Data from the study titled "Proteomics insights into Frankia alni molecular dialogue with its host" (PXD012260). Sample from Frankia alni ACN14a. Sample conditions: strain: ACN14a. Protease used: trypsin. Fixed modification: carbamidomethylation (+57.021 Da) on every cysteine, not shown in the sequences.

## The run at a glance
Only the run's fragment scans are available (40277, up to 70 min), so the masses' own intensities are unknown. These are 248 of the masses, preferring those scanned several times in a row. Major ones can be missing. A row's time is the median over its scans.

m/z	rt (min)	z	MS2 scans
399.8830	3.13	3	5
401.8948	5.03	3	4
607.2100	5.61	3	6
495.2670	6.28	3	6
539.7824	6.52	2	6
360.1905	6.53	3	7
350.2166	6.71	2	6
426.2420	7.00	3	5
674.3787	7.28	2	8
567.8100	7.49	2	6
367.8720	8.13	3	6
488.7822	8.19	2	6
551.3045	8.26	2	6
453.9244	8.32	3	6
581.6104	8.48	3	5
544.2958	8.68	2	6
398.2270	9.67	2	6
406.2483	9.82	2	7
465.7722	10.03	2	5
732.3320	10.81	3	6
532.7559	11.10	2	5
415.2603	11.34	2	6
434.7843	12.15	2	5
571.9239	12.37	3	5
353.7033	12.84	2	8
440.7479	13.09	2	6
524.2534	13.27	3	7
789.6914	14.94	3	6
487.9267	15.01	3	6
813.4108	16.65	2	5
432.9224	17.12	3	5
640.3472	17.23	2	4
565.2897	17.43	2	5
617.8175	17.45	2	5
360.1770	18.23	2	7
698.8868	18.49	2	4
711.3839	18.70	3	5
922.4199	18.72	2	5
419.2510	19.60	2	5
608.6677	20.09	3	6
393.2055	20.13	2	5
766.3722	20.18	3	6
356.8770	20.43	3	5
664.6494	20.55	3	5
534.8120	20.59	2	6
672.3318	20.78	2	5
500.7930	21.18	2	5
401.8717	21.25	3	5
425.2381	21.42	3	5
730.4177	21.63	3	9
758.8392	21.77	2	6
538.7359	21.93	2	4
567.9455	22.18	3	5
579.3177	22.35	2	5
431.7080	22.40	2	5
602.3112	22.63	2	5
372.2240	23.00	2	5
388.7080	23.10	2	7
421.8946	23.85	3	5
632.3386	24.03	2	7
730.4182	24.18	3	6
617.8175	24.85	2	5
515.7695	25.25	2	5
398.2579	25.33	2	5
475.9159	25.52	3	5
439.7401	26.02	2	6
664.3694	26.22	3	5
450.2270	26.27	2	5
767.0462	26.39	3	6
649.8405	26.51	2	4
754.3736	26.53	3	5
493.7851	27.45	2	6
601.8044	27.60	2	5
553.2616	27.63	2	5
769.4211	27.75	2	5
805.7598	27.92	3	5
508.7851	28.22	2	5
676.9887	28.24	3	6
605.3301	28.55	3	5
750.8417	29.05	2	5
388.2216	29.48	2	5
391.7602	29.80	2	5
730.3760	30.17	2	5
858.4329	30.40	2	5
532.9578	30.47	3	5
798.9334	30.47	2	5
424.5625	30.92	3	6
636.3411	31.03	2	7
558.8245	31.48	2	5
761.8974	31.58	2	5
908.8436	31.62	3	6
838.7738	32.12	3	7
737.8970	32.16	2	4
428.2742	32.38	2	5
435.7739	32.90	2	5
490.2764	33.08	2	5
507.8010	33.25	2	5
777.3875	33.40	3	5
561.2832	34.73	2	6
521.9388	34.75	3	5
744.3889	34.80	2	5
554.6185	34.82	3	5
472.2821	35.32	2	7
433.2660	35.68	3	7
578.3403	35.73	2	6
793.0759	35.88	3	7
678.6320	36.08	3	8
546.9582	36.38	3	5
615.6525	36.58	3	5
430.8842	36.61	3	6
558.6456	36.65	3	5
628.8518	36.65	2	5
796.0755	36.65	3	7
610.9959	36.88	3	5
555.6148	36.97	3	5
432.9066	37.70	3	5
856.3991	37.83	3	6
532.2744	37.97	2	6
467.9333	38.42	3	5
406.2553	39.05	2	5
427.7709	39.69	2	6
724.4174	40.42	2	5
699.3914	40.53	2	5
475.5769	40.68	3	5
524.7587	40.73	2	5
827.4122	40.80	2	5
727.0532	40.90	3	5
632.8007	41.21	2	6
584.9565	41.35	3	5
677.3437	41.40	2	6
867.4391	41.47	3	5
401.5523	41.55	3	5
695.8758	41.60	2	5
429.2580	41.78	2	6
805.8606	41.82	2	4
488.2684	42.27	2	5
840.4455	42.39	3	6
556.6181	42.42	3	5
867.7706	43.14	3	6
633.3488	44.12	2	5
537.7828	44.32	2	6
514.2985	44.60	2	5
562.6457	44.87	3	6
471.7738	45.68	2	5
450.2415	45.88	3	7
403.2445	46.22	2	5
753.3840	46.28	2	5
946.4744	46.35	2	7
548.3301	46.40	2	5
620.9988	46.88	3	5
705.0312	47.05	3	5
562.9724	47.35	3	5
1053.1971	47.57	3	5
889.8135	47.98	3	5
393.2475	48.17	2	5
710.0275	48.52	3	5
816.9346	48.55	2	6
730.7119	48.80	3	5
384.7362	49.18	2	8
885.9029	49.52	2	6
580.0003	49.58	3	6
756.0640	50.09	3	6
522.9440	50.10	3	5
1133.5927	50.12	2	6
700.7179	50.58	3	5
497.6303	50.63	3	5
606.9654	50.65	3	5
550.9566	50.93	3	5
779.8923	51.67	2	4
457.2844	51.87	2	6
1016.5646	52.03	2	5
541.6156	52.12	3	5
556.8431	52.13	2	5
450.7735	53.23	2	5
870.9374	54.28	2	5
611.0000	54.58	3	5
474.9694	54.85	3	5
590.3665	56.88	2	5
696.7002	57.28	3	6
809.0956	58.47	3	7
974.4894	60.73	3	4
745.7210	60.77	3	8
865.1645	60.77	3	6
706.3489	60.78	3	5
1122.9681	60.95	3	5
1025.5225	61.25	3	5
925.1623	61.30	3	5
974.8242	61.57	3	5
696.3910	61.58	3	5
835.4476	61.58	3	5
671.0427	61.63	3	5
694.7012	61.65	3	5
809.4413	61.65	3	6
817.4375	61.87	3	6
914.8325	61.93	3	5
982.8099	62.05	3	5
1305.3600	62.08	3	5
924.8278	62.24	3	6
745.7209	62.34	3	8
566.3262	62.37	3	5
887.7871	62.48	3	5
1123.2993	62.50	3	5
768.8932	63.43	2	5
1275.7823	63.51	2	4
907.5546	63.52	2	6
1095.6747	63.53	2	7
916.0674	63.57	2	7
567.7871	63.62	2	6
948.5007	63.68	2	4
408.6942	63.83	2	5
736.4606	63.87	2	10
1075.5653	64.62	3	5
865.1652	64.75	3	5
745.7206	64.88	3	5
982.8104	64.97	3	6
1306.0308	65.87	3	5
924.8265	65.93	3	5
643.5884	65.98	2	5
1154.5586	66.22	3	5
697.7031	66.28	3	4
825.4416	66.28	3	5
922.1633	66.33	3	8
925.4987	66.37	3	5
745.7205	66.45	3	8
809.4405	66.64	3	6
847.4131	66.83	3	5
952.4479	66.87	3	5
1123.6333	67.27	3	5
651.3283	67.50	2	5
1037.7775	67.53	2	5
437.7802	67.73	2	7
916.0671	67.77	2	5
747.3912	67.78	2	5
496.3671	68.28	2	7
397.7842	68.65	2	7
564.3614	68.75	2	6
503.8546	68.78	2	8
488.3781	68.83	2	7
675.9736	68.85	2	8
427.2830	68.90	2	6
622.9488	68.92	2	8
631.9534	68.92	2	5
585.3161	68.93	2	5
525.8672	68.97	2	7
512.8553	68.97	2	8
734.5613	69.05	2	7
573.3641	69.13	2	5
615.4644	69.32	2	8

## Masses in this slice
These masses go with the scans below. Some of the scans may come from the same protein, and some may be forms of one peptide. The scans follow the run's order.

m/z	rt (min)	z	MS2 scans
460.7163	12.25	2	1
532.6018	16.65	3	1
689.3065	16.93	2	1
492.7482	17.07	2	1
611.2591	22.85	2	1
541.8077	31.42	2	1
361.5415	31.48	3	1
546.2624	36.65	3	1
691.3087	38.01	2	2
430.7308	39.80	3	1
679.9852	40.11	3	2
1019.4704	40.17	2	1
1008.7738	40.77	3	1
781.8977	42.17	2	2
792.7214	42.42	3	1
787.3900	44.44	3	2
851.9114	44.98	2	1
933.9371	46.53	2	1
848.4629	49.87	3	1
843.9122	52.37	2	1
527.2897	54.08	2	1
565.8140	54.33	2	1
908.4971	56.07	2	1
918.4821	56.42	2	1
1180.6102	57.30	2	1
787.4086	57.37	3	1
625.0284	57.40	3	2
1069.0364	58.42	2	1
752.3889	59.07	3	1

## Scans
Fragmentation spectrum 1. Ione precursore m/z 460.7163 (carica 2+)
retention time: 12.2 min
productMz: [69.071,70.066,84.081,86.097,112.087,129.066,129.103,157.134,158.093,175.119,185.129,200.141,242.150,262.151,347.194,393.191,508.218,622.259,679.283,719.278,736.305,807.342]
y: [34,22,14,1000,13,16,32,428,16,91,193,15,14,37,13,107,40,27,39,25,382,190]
Fragment matches:
- 175.119: y1
- 262.151: y2
- 393.191: y3
- 508.218: y4
- 622.259: y5
- 679.283: y6
- 736.305: y7
- 807.342: y8
- 185.129: b2
- 242.150: b3
- 158.093: y1-NH3
- 719.278: y7-NH3
- 157.134: a2
- 129.066: AG internal
- 86.097: immonium L/I
- 112.087: immonium R-NH3
Leading candidate: IAGGNDMSR
Confidence: secure
Source protein: GDP-mannose 4,6-dehydratase (gmd, Q0RP29)

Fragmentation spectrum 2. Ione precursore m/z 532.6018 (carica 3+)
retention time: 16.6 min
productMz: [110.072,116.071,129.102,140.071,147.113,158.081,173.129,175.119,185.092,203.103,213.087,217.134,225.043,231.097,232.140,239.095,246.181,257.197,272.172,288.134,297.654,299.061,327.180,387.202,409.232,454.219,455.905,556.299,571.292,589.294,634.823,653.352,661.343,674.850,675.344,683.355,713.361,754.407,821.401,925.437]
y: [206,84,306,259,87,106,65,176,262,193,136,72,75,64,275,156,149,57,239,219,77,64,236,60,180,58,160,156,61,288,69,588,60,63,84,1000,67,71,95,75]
Fragment matches:
- 175.119: y1
- 272.172: y2
- 409.232: y3
- 556.299: y4
- 653.352: y5
- 327.180: y5++
- 754.407: y6
- 634.823: y10++
- 683.355: y11++
- 455.905: y11+++
- 231.097: b2
- 213.087: b2-H2O
- 297.654: b5-H2O++
- 925.437: b8-H2O
- 203.103: a2
- 387.202: RET internal
- 713.361: PQRETT internal
- 110.072: immonium H
Leading candidate: ETPQRETTPFHPR
Confidence: secure
Source protein: GDP-mannose 4,6-dehydratase (gmd, Q0RP29)

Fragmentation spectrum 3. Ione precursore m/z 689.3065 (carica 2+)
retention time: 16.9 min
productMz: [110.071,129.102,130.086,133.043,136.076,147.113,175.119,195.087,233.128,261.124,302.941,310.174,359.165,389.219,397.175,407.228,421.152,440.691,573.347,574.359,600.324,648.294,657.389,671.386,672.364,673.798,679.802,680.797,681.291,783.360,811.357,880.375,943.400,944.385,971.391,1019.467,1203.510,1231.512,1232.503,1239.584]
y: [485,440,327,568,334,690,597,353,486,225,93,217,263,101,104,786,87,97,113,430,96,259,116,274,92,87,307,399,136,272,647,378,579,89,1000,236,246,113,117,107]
Fragment matches:
- 147.113: y1
- 310.174: y2
- 407.228: y3
- 1019.467: y8
- 359.165: b3
- 648.294: b6
- 811.357: b7
- 971.391: b8
- 1231.512: b10
- 129.102: y1-H2O
- 130.086: y1-NH3
- 389.219: y3-H2O
- 1203.510: y10-H2O
- 397.175: b7-H2O++
- 783.360: a7
- 943.400: a8
- 680.797: precursor-NH3++
- 233.128: PY-CO internal
- 261.124: PY internal
- 421.152: YCP internal
- 133.043: immonium C(cam)
- 136.076: immonium Y
Leading candidate: RSDTTSYCPYK
Confidence: secure
Source protein: DUF427 domain-containing protein (FRAAL0533, Q0RT93)

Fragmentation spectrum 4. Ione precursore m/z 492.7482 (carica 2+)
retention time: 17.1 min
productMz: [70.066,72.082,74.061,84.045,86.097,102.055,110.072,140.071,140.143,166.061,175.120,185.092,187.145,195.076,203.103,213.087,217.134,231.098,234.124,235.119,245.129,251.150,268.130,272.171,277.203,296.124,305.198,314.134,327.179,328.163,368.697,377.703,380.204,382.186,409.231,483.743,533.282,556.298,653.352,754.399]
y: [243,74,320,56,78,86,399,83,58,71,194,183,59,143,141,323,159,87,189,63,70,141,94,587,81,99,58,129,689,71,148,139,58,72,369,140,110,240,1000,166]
Compared with scan 2, this peptide measures about 611.30 Da lighter. The peaks in common include that scan's b2, y1, y2, y3, y4, y5, y5++ and y6. Moved by the same mass, divided by the ion's charge: scan 2's y11++ to 377.703 (y6++ here).
Fragment matches:
- 175.120: y1
- 272.171: y2
- 409.231: y3
- 556.298: y4
- 653.352: y5
- 327.179: y5++
- 754.399: y6
- 377.703: y6++
- 231.098: b2
- 368.697: y6-H2O++
- 213.087: b2-H2O
- 314.134: b3-H2O
- 102.055: a1
- 203.103: a2
- 483.743: precursor-H2O++
- 217.134: PF-CO internal
- 235.119: HP internal
- 245.129: PF internal
- 382.186: PFH internal
- 70.066: immonium P
- 74.061: immonium T
- 84.045: immonium E-H2O
- 110.072: immonium H
Leading candidate: ETTPFHPR
Confidence: secure
Source protein: GDP-mannose 4,6-dehydratase (gmd, Q0RP29)

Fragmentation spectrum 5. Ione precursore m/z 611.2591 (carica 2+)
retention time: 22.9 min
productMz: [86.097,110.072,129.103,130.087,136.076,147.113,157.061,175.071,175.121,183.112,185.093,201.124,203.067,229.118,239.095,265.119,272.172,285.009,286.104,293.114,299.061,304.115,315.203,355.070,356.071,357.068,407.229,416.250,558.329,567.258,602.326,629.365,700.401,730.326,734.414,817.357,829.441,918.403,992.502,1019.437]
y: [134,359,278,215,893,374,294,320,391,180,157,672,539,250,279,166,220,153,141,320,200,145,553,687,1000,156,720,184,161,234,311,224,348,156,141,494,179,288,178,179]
Compared with scan 3, this peptide measures about 156.09 Da lighter. Recurring here: that scan's y1 and y3. Moved by the same mass: that scan's b3 to 203.067 (b2 here).
Fragment matches:
- 147.113: y1
- 407.229: y3
- 567.258: y4
- 730.326: y5
- 817.357: y6
- 918.403: y7
- 203.067: b2
- 304.115: b3
- 129.103: y1-H2O
- 130.087: y1-NH3
- 286.104: b3-H2O
- 175.071: a2
- 136.076: immonium Y
Leading candidate: SDTTSYCPYK
Confidence: secure
Source protein: DUF427 domain-containing protein (FRAAL0533, Q0RT93)

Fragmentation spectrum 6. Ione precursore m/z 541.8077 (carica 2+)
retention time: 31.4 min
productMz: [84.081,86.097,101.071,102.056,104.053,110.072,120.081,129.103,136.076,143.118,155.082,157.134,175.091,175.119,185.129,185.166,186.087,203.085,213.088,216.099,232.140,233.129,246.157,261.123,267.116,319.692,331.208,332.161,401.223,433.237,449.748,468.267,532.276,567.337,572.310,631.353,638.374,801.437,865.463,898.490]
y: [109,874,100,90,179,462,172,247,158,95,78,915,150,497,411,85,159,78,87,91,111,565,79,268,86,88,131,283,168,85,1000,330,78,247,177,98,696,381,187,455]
Fragment matches:
- 175.119: y1
- 232.140: y2
- 331.208: y3
- 468.267: y4
- 567.337: y5
- 638.374: y6
- 319.692: y6++
- 801.437: y7
- 401.223: y7++
- 898.490: y8
- 449.748: y8++
- 185.129: b2
- 157.134: a2
- 233.129: PY-CO internal
- 261.123: PY internal
- 332.161: PYA internal
- 86.097: immonium L/I
- 110.072: immonium H
- 136.076: immonium Y
Leading candidate: ALPYAVHVGR
Confidence: secure
Source protein: 3-oxoacyl-[acyl-carrier protein] reductase (FRAAL3560, Q0RJV7)

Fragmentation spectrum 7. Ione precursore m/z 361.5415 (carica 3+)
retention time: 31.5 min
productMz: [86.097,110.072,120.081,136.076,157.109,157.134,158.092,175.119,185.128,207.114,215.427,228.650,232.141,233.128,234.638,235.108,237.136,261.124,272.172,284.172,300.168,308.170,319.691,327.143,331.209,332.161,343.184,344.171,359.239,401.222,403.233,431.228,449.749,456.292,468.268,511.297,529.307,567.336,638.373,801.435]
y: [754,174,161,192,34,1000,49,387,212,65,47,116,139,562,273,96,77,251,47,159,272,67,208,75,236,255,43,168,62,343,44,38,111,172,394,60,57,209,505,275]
The same neutral mass as scan 6, in a different charge state and at about the same time. Recurring here: scan 6's y3, y4, y5, y6, y6++, y7, y7++ and y8++.
Fragment matches:
- 175.119: y1
- 232.141: y2
- 331.209: y3
- 468.268: y4
- 234.638: y4++
- 567.336: y5
- 284.172: y5++
- 638.373: y6
- 319.691: y6++
- 801.435: y7
- 401.222: y7++
- 449.749: y8++
- 300.168: y8+++
- 185.128: b2
- 157.109: y1-H2O
- 158.092: y1-NH3
- 157.134: a2
- 207.114: YA-CO internal
- 233.128: PY-CO internal
- 235.108: YA internal
- 237.136: VH internal
- 261.124: PY internal
- 308.170: AVH internal
- 332.161: PYA internal
- 431.228: PYAV internal
- 86.097: immonium L/I
- 110.072: immonium H
- 136.076: immonium Y
Leading candidate: ALPYAVHVGR
Confidence: secure
Source protein: 3-oxoacyl-[acyl-carrier protein] reductase (FRAAL3560, Q0RJV7)

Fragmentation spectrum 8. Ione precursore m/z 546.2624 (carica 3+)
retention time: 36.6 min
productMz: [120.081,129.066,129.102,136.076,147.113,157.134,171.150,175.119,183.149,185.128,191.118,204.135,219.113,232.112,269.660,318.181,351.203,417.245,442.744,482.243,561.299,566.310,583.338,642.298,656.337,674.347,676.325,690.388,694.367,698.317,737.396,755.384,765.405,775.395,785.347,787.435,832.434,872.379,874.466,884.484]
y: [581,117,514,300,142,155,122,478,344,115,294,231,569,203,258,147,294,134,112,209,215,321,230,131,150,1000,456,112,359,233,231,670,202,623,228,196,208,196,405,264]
Fragment matches:
- 147.113: y1
- 204.135: y2
- 351.203: y3
- 482.243: y4
- 698.317: y6
- 785.347: y7
- 872.379: y8
- 566.310: b4
- 694.367: b5
- 765.405: b6
- 129.102: y1-H2O
- 120.081: immonium F
- 136.076: immonium Y
Leading candidate: VRFYQASSSEMFGK
Confidence: secure
Source protein: GDP-mannose 4,6-dehydratase (gmd, Q0RP29)
Apparently also in the isolation window: IAFHTGQPIEQIER (3+, m/z 546.96): y1 175.119, b2 185.128, y3 417.245, y5 674.347, b7 755.384, y6 787.435, y7 884.484

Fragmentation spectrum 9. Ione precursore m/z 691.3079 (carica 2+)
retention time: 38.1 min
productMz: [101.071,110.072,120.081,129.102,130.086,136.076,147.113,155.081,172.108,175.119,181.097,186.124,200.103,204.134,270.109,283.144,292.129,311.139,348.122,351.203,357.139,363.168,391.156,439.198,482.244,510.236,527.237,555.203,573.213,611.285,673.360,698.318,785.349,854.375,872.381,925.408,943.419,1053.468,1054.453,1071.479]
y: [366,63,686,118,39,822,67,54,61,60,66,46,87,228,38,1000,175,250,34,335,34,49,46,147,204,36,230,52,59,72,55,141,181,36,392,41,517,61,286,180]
Against scan 8, this peptide measures about 255.16 Da lighter. Recurring here: that scan's y1, y2, y3, y4, y6, y7 and y8. Moved by the same mass: scan 8's b4 to 311.139 (b2 here), b5 to 439.198 (b3 here), b6 to 510.236 (b4 here).
Fragment matches:
- 147.113: y1
- 204.134: y2
- 351.203: y3
- 482.244: y4
- 611.285: y5
- 698.318: y6
- 785.349: y7
- 872.381: y8
- 943.419: y9
- 1071.479: y10
- 311.139: b2
- 439.198: b3
- 510.236: b4
- 129.102: y1-H2O
- 130.086: y1-NH3
- 186.124: y2-H2O
- 854.375: y8-H2O
- 925.408: y9-H2O
- 1053.468: y10-H2O
- 1054.453: y10-NH3
- 527.237: y10-H2O++
- 283.144: a2
- 172.108: QA-CO internal
- 200.103: QA internal
- 292.129: YQ internal
- 348.122: SEM internal
- 363.168: YQA internal
- 101.071: immonium Q
- 120.081: immonium F
- 136.076: immonium Y
Leading candidate: FYQASSSEMFGK
Confidence: secure
Source protein: GDP-mannose 4,6-dehydratase (gmd, Q0RP29)

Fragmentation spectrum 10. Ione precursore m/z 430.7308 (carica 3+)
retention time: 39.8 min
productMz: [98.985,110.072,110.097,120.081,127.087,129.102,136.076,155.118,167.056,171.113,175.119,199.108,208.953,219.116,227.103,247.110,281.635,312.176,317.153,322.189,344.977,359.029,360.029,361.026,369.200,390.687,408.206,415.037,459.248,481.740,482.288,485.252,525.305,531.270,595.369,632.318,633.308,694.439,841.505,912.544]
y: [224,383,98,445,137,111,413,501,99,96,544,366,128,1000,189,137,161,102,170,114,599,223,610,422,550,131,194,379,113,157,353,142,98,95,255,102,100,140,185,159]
Fragment matches: no ion series assigned
Leading candidate: not identified

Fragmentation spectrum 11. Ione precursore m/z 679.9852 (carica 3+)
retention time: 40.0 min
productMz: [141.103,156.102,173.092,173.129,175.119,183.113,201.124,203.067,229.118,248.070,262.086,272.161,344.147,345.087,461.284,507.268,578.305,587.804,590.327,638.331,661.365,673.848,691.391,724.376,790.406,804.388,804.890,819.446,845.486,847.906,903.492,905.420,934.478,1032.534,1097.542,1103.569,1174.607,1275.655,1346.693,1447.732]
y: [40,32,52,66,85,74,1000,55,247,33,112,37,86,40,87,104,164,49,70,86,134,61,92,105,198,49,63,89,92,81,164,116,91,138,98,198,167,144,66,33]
Fragment matches:
- 461.284: y4
- 590.327: y5
- 661.365: y6
- 790.406: y7
- 903.492: y8
- 1032.534: y9
- 1103.569: y10
- 1174.607: y11
- 587.804: y11++
- 1275.655: y12
- 638.331: y12++
- 1346.693: y13
- 673.848: y13++
- 1447.732: y14
- 724.376: y14++
- 804.388: y15++
- 847.906: y16++
- 905.420: y17++
- 229.118: b2
- 344.147: b3
- 201.124: a2
- 173.092: TA internal
- 203.067: DS internal
- 248.070: SC internal
- 262.086: CT internal
- 804.890: y15++ isotope
Leading candidate: DLDSCTATAAEIEAETGRK
Confidence: secure
Source protein: 3-oxoacyl-[acyl-carrier protein] reductase (FRAAL3560, Q0RJV7)

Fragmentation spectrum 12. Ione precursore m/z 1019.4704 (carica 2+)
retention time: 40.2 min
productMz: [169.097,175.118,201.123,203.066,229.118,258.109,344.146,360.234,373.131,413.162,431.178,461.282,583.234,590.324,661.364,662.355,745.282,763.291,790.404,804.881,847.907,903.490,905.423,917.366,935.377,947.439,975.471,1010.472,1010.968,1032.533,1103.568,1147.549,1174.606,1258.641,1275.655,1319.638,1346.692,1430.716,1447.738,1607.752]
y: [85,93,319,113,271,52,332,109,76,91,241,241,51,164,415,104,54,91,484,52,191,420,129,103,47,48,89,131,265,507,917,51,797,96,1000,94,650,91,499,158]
Same neutral mass as scan 11, in a different charge state and at about the same time. Recurring here: scan 11's y9, y10, y11, y12, y13, y14, y16++ and y17++.
Fragment matches:
- 360.234: y3
- 461.282: y4
- 590.324: y5
- 661.364: y6
- 790.404: y7
- 903.490: y8
- 1032.533: y9
- 1103.568: y10
- 1174.606: y11
- 1275.655: y12
- 1346.692: y13
- 1447.738: y14
- 847.907: y16++
- 905.423: y17++
- 229.118: b2
- 344.146: b3
- 431.178: b4
- 763.291: b7
- 935.377: b9
- 1430.716: y14-NH3
- 413.162: b4-H2O
- 745.282: b7-H2O
- 917.366: b9-H2O
- 201.123: a2
- 1010.472: precursor-H2O++
- 1010.968: precursor-NH3++
- 203.066: DS internal
Leading candidate: DLDSCTATAAEIEAETGRK
Confidence: secure
Source protein: 3-oxoacyl-[acyl-carrier protein] reductase (FRAAL3560, Q0RJV7)

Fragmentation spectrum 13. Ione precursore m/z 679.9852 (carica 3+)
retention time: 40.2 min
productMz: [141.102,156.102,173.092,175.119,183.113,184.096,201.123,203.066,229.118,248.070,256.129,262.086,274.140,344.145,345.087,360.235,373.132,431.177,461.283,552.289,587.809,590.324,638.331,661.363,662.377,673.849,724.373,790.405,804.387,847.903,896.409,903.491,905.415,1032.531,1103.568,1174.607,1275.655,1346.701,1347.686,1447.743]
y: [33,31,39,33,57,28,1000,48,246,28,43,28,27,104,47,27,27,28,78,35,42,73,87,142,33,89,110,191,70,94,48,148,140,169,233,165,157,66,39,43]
The same precursor as scan 11 and at about the same time. Recurring here: that scan's y12++, y13, y13++, y14, y14++, y15++, y16++ and y17++.
Fragment matches:
- 360.235: y3
- 461.283: y4
- 590.324: y5
- 661.363: y6
- 790.405: y7
- 903.491: y8
- 1032.531: y9
- 1103.568: y10
- 552.289: y10++
- 1174.607: y11
- 587.809: y11++
- 1275.655: y12
- 638.331: y12++
- 1346.701: y13
- 673.849: y13++
- 1447.743: y14
- 724.373: y14++
- 804.387: y15++
- 847.903: y16++
- 905.415: y17++
- 229.118: b2
- 344.145: b3
- 431.177: b4
- 896.409: y17-H2O++
- 201.123: a2
- 173.092: TA internal
- 203.066: DS internal
- 248.070: SC internal
- 256.129: TAT-H2O internal
- 262.086: CT internal
- 274.140: TAT internal
Leading candidate: DLDSCTATAAEIEAETGRK
Confidence: secure
Source protein: 3-oxoacyl-[acyl-carrier protein] reductase (FRAAL3560, Q0RJV7)

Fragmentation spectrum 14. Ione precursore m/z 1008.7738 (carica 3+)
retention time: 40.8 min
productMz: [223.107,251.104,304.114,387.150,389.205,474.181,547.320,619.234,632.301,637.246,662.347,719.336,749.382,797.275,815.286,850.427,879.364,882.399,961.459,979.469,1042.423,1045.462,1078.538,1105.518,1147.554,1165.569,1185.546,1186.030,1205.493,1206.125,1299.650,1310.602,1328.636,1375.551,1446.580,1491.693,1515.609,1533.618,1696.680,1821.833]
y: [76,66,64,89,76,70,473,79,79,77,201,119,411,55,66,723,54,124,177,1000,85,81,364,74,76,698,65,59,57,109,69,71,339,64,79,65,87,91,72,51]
Fragment matches:
- 547.320: y5
- 662.347: y6
- 749.382: y7
- 850.427: y8
- 979.469: y9
- 1078.538: y10
- 1165.569: y11
- 1328.636: y12
- 1491.693: y13
- 1105.518: y20++
- 304.114: b3
- 815.286: b7
- 1375.551: b12
- 1446.580: b13
- 1533.618: b14
- 1696.680: b15
- 961.459: y9-H2O
- 1147.554: y11-H2O
- 387.150: b4-H2O
- 474.181: b5-H2O
- 637.246: b6-H2O
- 797.275: b7-H2O
- 1515.609: b14-H2O
- 223.107: SY-CO internal
- 251.104: SY internal
- 632.301: PYKGDA internal
Leading candidate: SDTTSYCPYKGDASYYSVETSDGTTLR
Confidence: secure
Source protein: DUF427 domain-containing protein (FRAAL0533, Q0RT93)

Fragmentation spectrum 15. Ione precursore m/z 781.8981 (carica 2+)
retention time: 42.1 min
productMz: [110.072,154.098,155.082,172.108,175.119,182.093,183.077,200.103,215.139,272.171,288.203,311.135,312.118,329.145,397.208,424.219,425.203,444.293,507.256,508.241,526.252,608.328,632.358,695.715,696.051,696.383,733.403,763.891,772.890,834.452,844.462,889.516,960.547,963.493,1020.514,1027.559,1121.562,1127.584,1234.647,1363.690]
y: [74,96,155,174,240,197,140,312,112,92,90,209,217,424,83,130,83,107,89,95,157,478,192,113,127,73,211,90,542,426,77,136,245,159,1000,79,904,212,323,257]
Fragment matches:
- 175.119: y1
- 288.203: y2
- 444.293: y4
- 632.358: y6
- 733.403: y7
- 834.452: y8
- 963.493: y9
- 1020.514: y10
- 1121.562: y11
- 1234.647: y12
- 1363.690: y13
- 200.103: b2
- 329.145: b3
- 182.093: b2-H2O
- 183.077: b2-NH3
- 311.135: b3-H2O
- 312.118: b3-NH3
- 424.219: b4-H2O
- 425.203: b4-NH3
- 526.252: b5-NH3
- 172.108: a2
- 772.890: precursor-H2O++
- 215.139: LT internal
Leading candidate: QAELTGETTGMGVLR
Confidence: secure
Source protein: GDP-mannose 4,6-dehydratase (gmd, Q0RP29)

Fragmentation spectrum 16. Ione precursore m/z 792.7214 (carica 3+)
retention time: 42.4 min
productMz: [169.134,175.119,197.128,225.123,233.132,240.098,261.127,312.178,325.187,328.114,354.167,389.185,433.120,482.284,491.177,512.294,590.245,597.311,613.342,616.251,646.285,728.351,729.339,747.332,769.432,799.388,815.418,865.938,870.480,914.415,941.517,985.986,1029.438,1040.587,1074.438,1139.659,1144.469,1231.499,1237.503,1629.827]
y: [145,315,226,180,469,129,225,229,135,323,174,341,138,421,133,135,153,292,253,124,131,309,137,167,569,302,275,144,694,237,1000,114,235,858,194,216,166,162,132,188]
Fragment matches:
- 175.119: y1
- 512.294: y4
- 613.342: y5
- 769.432: y7
- 870.480: y8
- 941.517: y9
- 1040.587: y10
- 1139.659: y11
- 1629.827: y15
- 815.418: y15++
- 865.938: y16++
- 261.127: b2
- 389.185: b3
- 646.285: b5
- 747.332: b6
- 1074.438: b9
- 1237.503: b10
- 985.986: y18-NH3++
- 197.128: b2-CH4SO
- 325.187: b3-CH4SO
- 233.132: a2
- 328.114: PDD internal
- 491.177: PDDY internal
- 590.245: PDDYV internal
Leading candidate: M(+15.99)LQQETPDDYVVATGVTHSIR
Confidence: secure
Source protein: GDP-mannose 4,6-dehydratase (gmd, Q0RP29)

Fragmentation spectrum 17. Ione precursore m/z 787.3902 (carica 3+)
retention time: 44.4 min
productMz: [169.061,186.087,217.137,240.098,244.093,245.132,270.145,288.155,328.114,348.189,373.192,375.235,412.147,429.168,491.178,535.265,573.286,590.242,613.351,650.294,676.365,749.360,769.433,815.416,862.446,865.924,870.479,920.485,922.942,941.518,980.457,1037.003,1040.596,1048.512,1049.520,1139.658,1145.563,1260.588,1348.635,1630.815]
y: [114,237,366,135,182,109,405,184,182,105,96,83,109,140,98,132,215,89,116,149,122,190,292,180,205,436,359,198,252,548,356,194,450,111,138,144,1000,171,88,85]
Against scan 16, this peptide measures about 15.99 Da lighter. The peaks in common include scan 16's y5, y7, y8, y9, y10, y11 and y15++. Moved by the same mass: scan 16's b2 to 245.132, b3 to 373.192.
Fragment matches:
- 375.235: y3
- 613.351: y5
- 769.433: y7
- 870.479: y8
- 941.518: y9
- 1040.596: y10
- 1139.658: y11
- 815.416: y15++
- 245.132: b2
- 373.192: b3
- 1049.520: y19-H2O++
- 217.137: a2
- 328.114: PDD internal
- 491.178: PDDY internal
Leading candidate: MLQQETPDDYVVATGVTHSIR
Confidence: secure
Source protein: GDP-mannose 4,6-dehydratase (gmd, Q0RP29)
Apparently also in the isolation window: SSLLDNPERPSDEPFSLQNSK (3+, m/z 787.38): b3 288.155, y3 348.189, y6 676.365, y8 920.485, y12 1348.635

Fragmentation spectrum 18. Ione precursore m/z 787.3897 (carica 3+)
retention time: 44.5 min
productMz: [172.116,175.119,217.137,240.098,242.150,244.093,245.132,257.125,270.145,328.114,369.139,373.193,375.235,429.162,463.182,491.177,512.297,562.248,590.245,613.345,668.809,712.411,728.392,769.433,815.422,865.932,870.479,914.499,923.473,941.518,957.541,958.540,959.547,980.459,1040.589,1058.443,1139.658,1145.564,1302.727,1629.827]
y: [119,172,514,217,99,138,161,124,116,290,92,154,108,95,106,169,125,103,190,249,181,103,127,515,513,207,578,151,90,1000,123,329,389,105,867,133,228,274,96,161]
The same precursor as scan 17 and at about the same time. Shared peaks include scan 17's y3, y5, y7, y8, y9, y10, y11 and y15++.
Fragment matches:
- 175.119: y1
- 375.235: y3
- 512.297: y4
- 613.345: y5
- 712.411: y6
- 769.433: y7
- 870.479: y8
- 941.518: y9
- 1040.589: y10
- 1139.658: y11
- 1302.727: y12
- 1629.827: y15
- 815.422: y15++
- 865.932: y16++
- 245.132: b2
- 373.193: b3
- 1058.443: b9
- 217.137: a2
- 242.150: LQ internal
- 257.125: QQ internal
- 328.114: PDD internal
- 429.162: TPDD internal
- 491.177: PDDY internal
- 590.245: PDDYV internal
Leading candidate: MLQQETPDDYVVATGVTHSIR
Confidence: secure
Source protein: GDP-mannose 4,6-dehydratase (gmd, Q0RP29)

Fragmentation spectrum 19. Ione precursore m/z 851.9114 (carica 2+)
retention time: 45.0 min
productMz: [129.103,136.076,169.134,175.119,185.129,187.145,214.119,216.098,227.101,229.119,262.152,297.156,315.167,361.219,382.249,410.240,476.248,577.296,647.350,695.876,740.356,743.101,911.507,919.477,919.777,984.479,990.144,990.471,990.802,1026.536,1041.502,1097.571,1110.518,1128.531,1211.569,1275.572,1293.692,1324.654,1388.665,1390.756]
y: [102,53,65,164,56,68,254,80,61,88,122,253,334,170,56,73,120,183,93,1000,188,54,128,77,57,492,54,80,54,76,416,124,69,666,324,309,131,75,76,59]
Fragment matches:
- 175.119: y1
- 262.152: y2
- 361.219: y3
- 476.248: y4
- 577.296: y5
- 740.356: y6
- 984.479: y8
- 1041.502: y9
- 1128.531: y10
- 1275.572: y11
- 1388.665: y12
- 214.119: b2
- 315.167: b3
- 1110.518: y10-H2O
- 1211.569: y11-CH4SO
- 1324.654: y12-CH4SO
- 297.156: b3-H2O
- 410.240: b4-H2O
- 216.098: NT internal
- 136.076: immonium Y
Leading candidate: VNTLM(+15.99)SGPFYTDVSR
Confidence: secure
Source protein: 3-oxoacyl-[acyl-carrier protein] reductase (FRAAL3560, Q0RJV7)
Apparently also in the isolation window: LAEPPVADGQGGPNLLR (2+, m/z 852.45): b2 185.129, y9 911.507, y10 1026.536, y11 1097.571, y13 1293.692

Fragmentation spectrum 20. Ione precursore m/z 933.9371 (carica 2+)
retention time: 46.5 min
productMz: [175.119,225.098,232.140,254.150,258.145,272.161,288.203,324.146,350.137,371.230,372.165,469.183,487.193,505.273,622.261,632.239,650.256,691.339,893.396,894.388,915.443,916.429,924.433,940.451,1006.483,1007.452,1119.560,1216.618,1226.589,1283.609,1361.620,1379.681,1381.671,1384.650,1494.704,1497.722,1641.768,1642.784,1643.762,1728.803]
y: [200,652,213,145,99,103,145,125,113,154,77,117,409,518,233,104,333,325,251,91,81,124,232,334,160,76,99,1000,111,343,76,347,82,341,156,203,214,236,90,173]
Fragment matches: no ion series assigned
Leading candidate: no reliable match
A peptide near this m/z would explain some peaks: ISAVLTGGTQPVAYYDGR (2+, m/z 934.48): y1 175.119, y2 232.140, b3 272.161, b4 371.230, y8 940.451, y12 1283.609, y13 1384.650

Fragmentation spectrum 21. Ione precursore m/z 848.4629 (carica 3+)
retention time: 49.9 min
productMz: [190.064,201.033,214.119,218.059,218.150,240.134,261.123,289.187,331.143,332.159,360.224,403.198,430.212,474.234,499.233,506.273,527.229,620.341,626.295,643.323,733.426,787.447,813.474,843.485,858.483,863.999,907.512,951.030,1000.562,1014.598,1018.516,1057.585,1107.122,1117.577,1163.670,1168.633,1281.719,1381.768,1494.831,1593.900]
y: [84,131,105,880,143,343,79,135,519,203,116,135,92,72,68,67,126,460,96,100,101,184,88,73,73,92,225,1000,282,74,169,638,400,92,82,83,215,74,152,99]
Fragment matches:
- 218.150: y2
- 289.187: y3
- 360.224: y4
- 620.341: y6
- 733.426: y7
- 1014.598: y10
- 813.474: y16++
- 863.999: y17++
- 907.512: y18++
- 951.030: y19++
- 1000.562: y20++
- 1057.585: y21++
- 1107.122: y22++
- 1163.670: y23++
- 218.059: b2
- 331.143: b3
- 430.212: b4
- 643.323: b6
- 527.229: b5-NH3
- 626.295: b6-NH3
- 190.064: a2
- 214.119: VN internal
- 261.123: PY internal
- 332.159: PYA internal
- 403.198: PYAA internal
- 474.234: PYAAA internal
Leading candidate: GCIVNVSSTGSIRPTPAILPYAAAK
Confidence: secure
Source protein: 3-oxoacyl-[acyl-carrier protein] reductase (FRAAL3560, Q0RJV7)

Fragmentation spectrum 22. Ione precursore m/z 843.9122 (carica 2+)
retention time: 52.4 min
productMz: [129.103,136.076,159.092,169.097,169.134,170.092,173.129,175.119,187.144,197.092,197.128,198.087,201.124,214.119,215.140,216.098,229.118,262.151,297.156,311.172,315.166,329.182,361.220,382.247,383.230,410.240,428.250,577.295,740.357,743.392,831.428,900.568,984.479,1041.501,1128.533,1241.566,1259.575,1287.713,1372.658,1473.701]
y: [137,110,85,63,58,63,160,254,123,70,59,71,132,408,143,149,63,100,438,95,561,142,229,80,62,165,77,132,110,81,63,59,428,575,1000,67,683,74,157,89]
Relative to scan 19, this peptide measures about 16.00 Da lighter. Recurring here: scan 19's y1, y2, y3, y5, y6, y8, y9 and y10. Moved by the same mass: that scan's y11 to 1259.575, y12 to 1372.658.
Fragment matches:
- 175.119: y1
- 262.151: y2
- 361.220: y3
- 577.295: y5
- 740.357: y6
- 984.479: y8
- 1041.501: y9
- 1128.533: y10
- 1259.575: y11
- 1372.658: y12
- 1473.701: y13
- 214.119: b2
- 315.166: b3
- 428.250: b4
- 1241.566: y11-H2O
- 197.092: b2-NH3
- 297.156: b3-H2O
- 410.240: b4-H2O
- 187.144: TL-CO internal
- 197.128: TL-H2O internal
- 198.087: NT-H2O internal
- 215.140: TL internal
- 216.098: NT internal
- 311.172: NTL-H2O internal
- 329.182: NTL internal
- 136.076: immonium Y
Leading candidate: VNTLMSGPFYTDVSR
Confidence: secure
Source protein: 3-oxoacyl-[acyl-carrier protein] reductase (FRAAL3560, Q0RJV7)

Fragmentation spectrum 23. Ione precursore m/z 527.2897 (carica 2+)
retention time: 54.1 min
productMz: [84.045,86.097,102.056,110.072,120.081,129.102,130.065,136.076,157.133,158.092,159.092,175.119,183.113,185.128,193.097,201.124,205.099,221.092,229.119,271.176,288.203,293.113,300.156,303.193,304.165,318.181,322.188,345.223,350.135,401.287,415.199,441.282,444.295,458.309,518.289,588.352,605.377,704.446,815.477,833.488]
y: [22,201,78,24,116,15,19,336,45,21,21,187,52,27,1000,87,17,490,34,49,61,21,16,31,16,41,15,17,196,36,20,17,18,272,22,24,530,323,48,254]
Fragment matches:
- 175.119: y1
- 288.203: y2
- 401.287: y3
- 458.309: y4
- 605.377: y5
- 303.193: y5++
- 704.446: y6
- 833.488: y7
- 221.092: b2
- 350.135: b3
- 158.092: y1-NH3
- 271.176: y2-NH3
- 441.282: y4-NH3
- 588.352: y5-NH3
- 815.477: y7-H2O
- 193.097: a2
- 518.289: precursor-H2O++
- 201.124: EV-CO internal
- 205.099: FG internal
- 229.119: EV internal
- 293.113: YE internal
- 304.165: VFG internal
- 318.181: FGL internal
- 84.045: immonium E-H2O
- 86.097: immonium L/I
- 102.056: immonium E
- 120.081: immonium F
- 136.076: immonium Y
Leading candidate: GYEVFGLIR
Confidence: secure
Source protein: a variant or close relative of GDP-mannose 4,6-dehydratase (gmd, Q0RP29)

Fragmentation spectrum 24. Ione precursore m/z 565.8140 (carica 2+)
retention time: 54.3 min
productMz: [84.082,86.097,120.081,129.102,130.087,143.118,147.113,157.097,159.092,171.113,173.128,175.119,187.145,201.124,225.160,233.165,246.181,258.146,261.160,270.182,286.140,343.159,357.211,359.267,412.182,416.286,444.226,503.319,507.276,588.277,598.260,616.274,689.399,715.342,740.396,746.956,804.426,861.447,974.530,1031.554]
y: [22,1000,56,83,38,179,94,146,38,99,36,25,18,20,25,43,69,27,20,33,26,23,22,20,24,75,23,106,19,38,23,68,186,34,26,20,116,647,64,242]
Fragment matches:
- 147.113: y1
- 246.181: y2
- 359.267: y3
- 416.286: y4
- 503.319: y5
- 689.399: y6
- 804.426: y7
- 861.447: y8
- 974.530: y9
- 1031.554: y10
- 157.097: b2
- 270.182: b3
- 715.342: b7
- 130.087: y1-NH3
- 507.276: y10-H2O++
- 129.102: a2
- 143.118: GI-CO internal
- 171.113: GI internal
- 258.146: SGL internal
- 286.140: IGD internal
- 343.159: GIGD internal
- 357.211: SGLV internal
- 444.226: WSGL internal
- 84.082: immonium K-NH3
- 86.097: immonium L/I
- 159.092: immonium W
Leading candidate: VGIGDWSGLVK
Confidence: secure
Source protein: GDP-mannose 4,6-dehydratase (gmd, Q0RP29)

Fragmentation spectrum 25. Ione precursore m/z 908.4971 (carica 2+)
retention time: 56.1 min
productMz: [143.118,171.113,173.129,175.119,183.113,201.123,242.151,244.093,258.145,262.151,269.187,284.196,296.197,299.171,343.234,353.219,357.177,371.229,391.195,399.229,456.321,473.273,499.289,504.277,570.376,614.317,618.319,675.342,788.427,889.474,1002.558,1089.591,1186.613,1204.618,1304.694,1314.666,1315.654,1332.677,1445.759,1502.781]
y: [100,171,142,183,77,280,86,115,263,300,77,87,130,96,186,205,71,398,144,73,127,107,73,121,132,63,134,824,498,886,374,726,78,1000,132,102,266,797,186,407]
Fragment matches:
- 175.119: y1
- 262.151: y2
- 391.195: y3
- 504.277: y4
- 618.319: y5
- 675.342: y6
- 788.427: y7
- 889.474: y8
- 1002.558: y9
- 1089.591: y10
- 1204.618: y11
- 1332.677: y12
- 1445.759: y13
- 1502.781: y14
- 201.123: b2
- 371.229: b4
- 1186.613: y11-H2O
- 1314.666: y12-H2O
- 1315.654: y12-NH3
- 183.113: b2-H2O
- 296.197: b3-H2O
- 353.219: b4-H2O
- 173.129: a2
- 343.234: a4
- 143.118: LG-CO internal
- 171.113: LG internal
- 242.151: LQ internal
- 244.093: QD internal
- 258.145: SLG internal
- 284.196: LGL internal
- 299.171: GLQ internal
- 357.177: LQD internal
Leading candidate: ISLGLQDSLTLGNLESR
Confidence: secure
Source protein: GDP-mannose 4,6-dehydratase (gmd, Q0RP29)

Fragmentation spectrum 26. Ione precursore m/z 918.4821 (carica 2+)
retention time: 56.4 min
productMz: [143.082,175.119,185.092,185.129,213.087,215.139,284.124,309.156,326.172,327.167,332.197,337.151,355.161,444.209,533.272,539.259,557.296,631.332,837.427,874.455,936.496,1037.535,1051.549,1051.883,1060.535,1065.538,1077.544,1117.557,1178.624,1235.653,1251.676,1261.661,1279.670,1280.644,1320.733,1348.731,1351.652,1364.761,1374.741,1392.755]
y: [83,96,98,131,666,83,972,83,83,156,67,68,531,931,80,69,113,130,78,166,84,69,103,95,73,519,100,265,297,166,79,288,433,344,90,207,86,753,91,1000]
Fragment matches:
- 444.209: y5
- 557.296: y6
- 185.129: b2
- 332.197: b3
- 837.427: b7
- 936.496: b8
- 1065.538: b9
- 533.272: b9++
- 1178.624: b10
- 1279.670: b11
- 1392.755: b12
- 143.082: y2-H2O
- 1261.661: b11-H2O
- 631.332: b11-H2O++
- 1374.741: b12-H2O
- 1251.676: a11
- 1364.761: a12
- 185.092: PD-CO internal
- 213.087: PD internal
- 215.139: IT internal
- 284.124: PDA internal
- 326.172: LPD internal
- 355.161: PDAA internal
Leading candidate: IAFYADRVEITLPDAAA
Confidence: secure
Source protein: DUF427 domain-containing protein (FRAAL0533, Q0RT93)
Apparently also in the isolation window: ELDQAYGWGLNWTAGR (2+, m/z 918.94): y1 175.119, y8 874.455, y9 1060.535, y10 1117.557, y12 1351.652

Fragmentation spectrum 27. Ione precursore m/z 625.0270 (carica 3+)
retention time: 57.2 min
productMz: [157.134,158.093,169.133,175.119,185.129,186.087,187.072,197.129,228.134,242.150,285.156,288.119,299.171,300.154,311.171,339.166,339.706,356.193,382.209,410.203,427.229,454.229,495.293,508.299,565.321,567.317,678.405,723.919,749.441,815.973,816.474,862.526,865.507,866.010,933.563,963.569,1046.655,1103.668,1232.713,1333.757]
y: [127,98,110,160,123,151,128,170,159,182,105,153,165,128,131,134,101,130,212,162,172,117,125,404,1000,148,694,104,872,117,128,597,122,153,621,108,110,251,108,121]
Fragment matches:
- 175.119: y1
- 508.299: y4
- 565.321: y5
- 678.405: y6
- 339.706: y6++
- 749.441: y7
- 862.526: y8
- 933.563: y9
- 1046.655: y10
- 1103.668: y11
- 1232.713: y12
- 1333.757: y13
- 723.919: y14++
- 242.150: b3
- 356.193: b4
- 427.229: b5
- 158.093: y1-NH3
- 339.166: b4-NH3
- 410.203: b5-NH3
- 157.134: AL-CO internal
- 185.129: AL internal
- 186.087: NA internal
- 187.072: EG internal
- 228.134: LN internal
- 285.156: GLN internal
- 288.119: TEG internal
- 299.171: LNA internal
- 300.154: EGL internal
Leading candidate: AGLNALTEGLALALGPHVR
Confidence: secure
Source protein: 3-oxoacyl-[acyl-carrier protein] reductase (FRAAL3560, Q0RJV7)

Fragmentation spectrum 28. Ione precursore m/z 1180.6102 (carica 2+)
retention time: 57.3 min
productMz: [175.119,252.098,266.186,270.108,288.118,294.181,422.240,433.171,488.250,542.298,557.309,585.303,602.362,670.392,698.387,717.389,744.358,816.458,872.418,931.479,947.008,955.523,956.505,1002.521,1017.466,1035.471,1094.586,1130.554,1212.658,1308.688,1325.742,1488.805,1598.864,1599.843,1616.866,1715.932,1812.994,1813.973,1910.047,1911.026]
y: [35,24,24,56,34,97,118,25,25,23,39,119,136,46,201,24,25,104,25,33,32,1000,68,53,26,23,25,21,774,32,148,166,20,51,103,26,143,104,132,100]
Fragment matches:
- 175.119: y1
- 602.362: y5
- 717.389: y6
- 816.458: y7
- 931.479: y8
- 1002.521: y9
- 1212.658: y11
- 1325.742: y12
- 1488.805: y13
- 1616.866: y14
- 1715.932: y15
- 1812.994: y16
- 1910.047: y17
- 955.523: y17++
- 288.118: b3
- 744.358: b7
- 872.418: b8
- 1035.471: b9
- 1598.864: y14-H2O
- 1599.843: y14-NH3
- 947.008: y17-NH3++
- 270.108: b3-H2O
- 433.171: b4-H2O
- 1017.466: b9-H2O
- 1130.554: b10-H2O
- 294.181: PPV internal
- 422.240: PPVQ internal
- 488.250: PVQY internal
- 585.303: PPVQY internal
- 698.387: PPVQYI internal
Leading candidate: EASYPPVQYIPIADVDQSVLR
Confidence: secure
Source protein: DUF427 domain-containing protein (FRAAL0533, Q0RT93)

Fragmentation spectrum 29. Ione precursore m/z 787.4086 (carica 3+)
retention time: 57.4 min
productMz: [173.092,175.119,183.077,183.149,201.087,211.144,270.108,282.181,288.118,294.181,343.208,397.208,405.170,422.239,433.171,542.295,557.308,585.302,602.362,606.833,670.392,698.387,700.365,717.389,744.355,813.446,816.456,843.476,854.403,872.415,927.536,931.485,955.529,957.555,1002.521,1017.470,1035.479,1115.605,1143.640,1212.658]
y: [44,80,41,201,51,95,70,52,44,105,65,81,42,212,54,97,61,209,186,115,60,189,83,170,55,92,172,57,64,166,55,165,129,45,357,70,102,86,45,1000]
The same neutral mass as scan 28, at another charge and at about the same time. Recurring here: that scan's y1, y5, y6, y7, y8, y9, y11 and y17++.
Fragment matches:
- 175.119: y1
- 602.362: y5
- 717.389: y6
- 816.456: y7
- 931.485: y8
- 1002.521: y9
- 1115.605: y10
- 1212.658: y11
- 606.833: y11++
- 955.529: y17++
- 201.087: b2
- 288.118: b3
- 744.355: b7
- 872.415: b8
- 1035.479: b9
- 700.365: y6-NH3
- 183.077: b2-H2O
- 270.108: b3-H2O
- 433.171: b4-H2O
- 854.403: b8-H2O
- 1017.470: b9-H2O
- 173.092: a2
- 183.149: IP-CO internal
- 211.144: IP internal
- 282.181: PIA internal
- 294.181: PPV internal
- 397.208: PIAD internal
- 422.239: PPVQ internal
- 585.302: PPVQY internal
- 698.387: PPVQYI internal
Leading candidate: EASYPPVQYIPIADVDQSVLR
Confidence: secure
Source protein: DUF427 domain-containing protein (FRAAL0533, Q0RT93)

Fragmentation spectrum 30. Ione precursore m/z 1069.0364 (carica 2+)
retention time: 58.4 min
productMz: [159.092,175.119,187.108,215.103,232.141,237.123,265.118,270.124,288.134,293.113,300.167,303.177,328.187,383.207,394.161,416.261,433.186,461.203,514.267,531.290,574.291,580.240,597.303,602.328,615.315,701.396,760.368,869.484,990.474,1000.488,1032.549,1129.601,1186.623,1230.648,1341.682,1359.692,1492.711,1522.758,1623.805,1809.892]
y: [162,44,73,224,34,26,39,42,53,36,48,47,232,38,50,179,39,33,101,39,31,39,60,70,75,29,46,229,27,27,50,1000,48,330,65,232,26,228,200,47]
Fragment matches:
- 175.119: y1
- 232.141: y2
- 303.177: y3
- 416.261: y4
- 531.290: y5
- 602.328: y6
- 701.396: y7
- 869.484: y9
- 1032.549: y10
- 1129.601: y11
- 1230.648: y12
- 1359.692: y13
- 1522.758: y14
- 1623.805: y15
- 1809.892: y16
- 215.103: b2
- 328.187: b3
- 514.267: b4
- 615.315: b5
- 1341.682: y13-H2O
- 597.303: b5-H2O
- 760.368: b6-H2O
- 187.108: a2
- 237.123: TY-CO internal
- 265.118: TY internal
- 270.124: WT-H2O internal
- 288.134: WT internal
- 293.113: YE internal
- 394.161: TYE internal
- 580.240: WTYE internal
- 159.092: immonium W
Leading candidate: DVIWTYETPYPAVADIAGR
Confidence: secure
Source protein: DUF427 domain-containing protein (FRAAL0533, Q0RT93)

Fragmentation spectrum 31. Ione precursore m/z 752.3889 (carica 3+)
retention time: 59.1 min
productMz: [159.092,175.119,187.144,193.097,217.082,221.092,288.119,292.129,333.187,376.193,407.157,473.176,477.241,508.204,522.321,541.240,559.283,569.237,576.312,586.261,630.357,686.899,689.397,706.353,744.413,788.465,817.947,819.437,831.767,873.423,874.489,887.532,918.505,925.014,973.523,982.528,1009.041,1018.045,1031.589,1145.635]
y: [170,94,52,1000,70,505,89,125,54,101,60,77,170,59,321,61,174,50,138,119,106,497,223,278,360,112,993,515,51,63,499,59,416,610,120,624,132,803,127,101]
Fragment matches:
- 175.119: y1
- 376.193: y4
- 477.241: y5
- 576.312: y6
- 689.397: y7
- 788.465: y8
- 887.532: y9
- 522.321: y10++
- 630.357: y12++
- 686.899: y13++
- 744.413: y14++
- 817.947: y15++
- 874.489: y16++
- 925.014: y17++
- 982.528: y18++
- 1018.045: y19++
- 221.092: b2
- 292.129: b3
- 407.157: b4
- 508.204: b5
- 559.283: y6-NH3
- 973.523: y18-H2O++
- 1009.041: y19-H2O++
- 193.097: a2
- 217.082: DT internal
- 288.119: ADT internal
Leading candidate: GYADTLFDLTDRVVLVTGGSR
Confidence: probable
Source protein: 3-oxoacyl-[acyl-carrier protein] reductase (FRAAL3560, Q0RJV7)

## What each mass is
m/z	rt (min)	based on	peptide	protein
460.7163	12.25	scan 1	IAGGNDMSR	gmd
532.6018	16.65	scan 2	ETPQRETTPFHPR	gmd
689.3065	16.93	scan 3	RSDTTSYCPYK	DUF427 domain-containing protein (Q0RT93)
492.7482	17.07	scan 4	ETTPFHPR	gmd
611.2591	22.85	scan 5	SDTTSYCPYK	DUF427 domain-containing protein (Q0RT93)
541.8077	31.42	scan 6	ALPYAVHVGR	3-oxoacyl-[acyl-carrier protein] reductase (Q0RJV7)
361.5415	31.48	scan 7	ALPYAVHVGR	3-oxoacyl-[acyl-carrier protein] reductase (Q0RJV7)
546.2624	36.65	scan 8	VRFYQASSSEMFGK	gmd
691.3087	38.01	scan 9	FYQASSSEMFGK	gmd
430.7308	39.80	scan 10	no label	-
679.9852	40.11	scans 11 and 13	DLDSCTATAAEIEAETGRK	3-oxoacyl-[acyl-carrier protein] reductase (Q0RJV7)
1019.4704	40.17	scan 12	DLDSCTATAAEIEAETGRK	3-oxoacyl-[acyl-carrier protein] reductase (Q0RJV7)
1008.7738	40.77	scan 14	SDTTSYCPYKGDASYYSVETSDGTTLR	DUF427 domain-containing protein (Q0RT93)
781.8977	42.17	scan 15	QAELTGETTGMGVLR	gmd
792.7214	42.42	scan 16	M(+15.99)LQQETPDDYVVATGVTHSIR	gmd
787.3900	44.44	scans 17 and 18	MLQQETPDDYVVATGVTHSIR	gmd
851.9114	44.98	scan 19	VNTLM(+15.99)SGPFYTDVSR	3-oxoacyl-[acyl-carrier protein] reductase (Q0RJV7)
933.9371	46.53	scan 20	no label	-
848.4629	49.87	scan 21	GCIVNVSSTGSIRPTPAILPYAAAK	3-oxoacyl-[acyl-carrier protein] reductase (Q0RJV7)
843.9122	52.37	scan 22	VNTLMSGPFYTDVSR	3-oxoacyl-[acyl-carrier protein] reductase (Q0RJV7)
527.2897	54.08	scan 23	GYEVFGLIR	a variant or close relative of gmd
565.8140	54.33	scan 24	VGIGDWSGLVK	gmd
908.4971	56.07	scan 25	ISLGLQDSLTLGNLESR	gmd
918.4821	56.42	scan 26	IAFYADRVEITLPDAAA	DUF427 domain-containing protein (Q0RT93)
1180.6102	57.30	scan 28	EASYPPVQYIPIADVDQSVLR	DUF427 domain-containing protein (Q0RT93)
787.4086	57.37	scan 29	EASYPPVQYIPIADVDQSVLR	DUF427 domain-containing protein (Q0RT93)
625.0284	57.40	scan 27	AGLNALTEGLALALGPHVR	3-oxoacyl-[acyl-carrier protein] reductase (Q0RJV7)
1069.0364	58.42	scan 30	DVIWTYETPYPAVADIAGR	DUF427 domain-containing protein (Q0RT93)
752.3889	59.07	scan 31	GYADTLFDLTDRVVLVTGGSR	3-oxoacyl-[acyl-carrier protein] reductase (Q0RJV7)

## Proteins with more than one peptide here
- Scans 1, 2, 4, 8, 9, 15, 16, 17, 18, 23, 24 and 25: 10 peptides of GDP-mannose 4,6-dehydratase (gmd, Q0RP29) or of its close relatives.
- Scans 3, 5, 14, 26, 28, 29 and 30: 6 peptides of DUF427 domain-containing protein (FRAAL0533, Q0RT93). These scans cover residues 21-105 of its 105 residues.
- Scans 6, 7, 11, 12, 13, 19, 21, 22, 27 and 31: 6 peptides of 3-oxoacyl-[acyl-carrier protein] reductase (FRAAL3560, Q0RJV7). These scans cover residues 2-22, 45-73 and 143-201 of its 253 residues.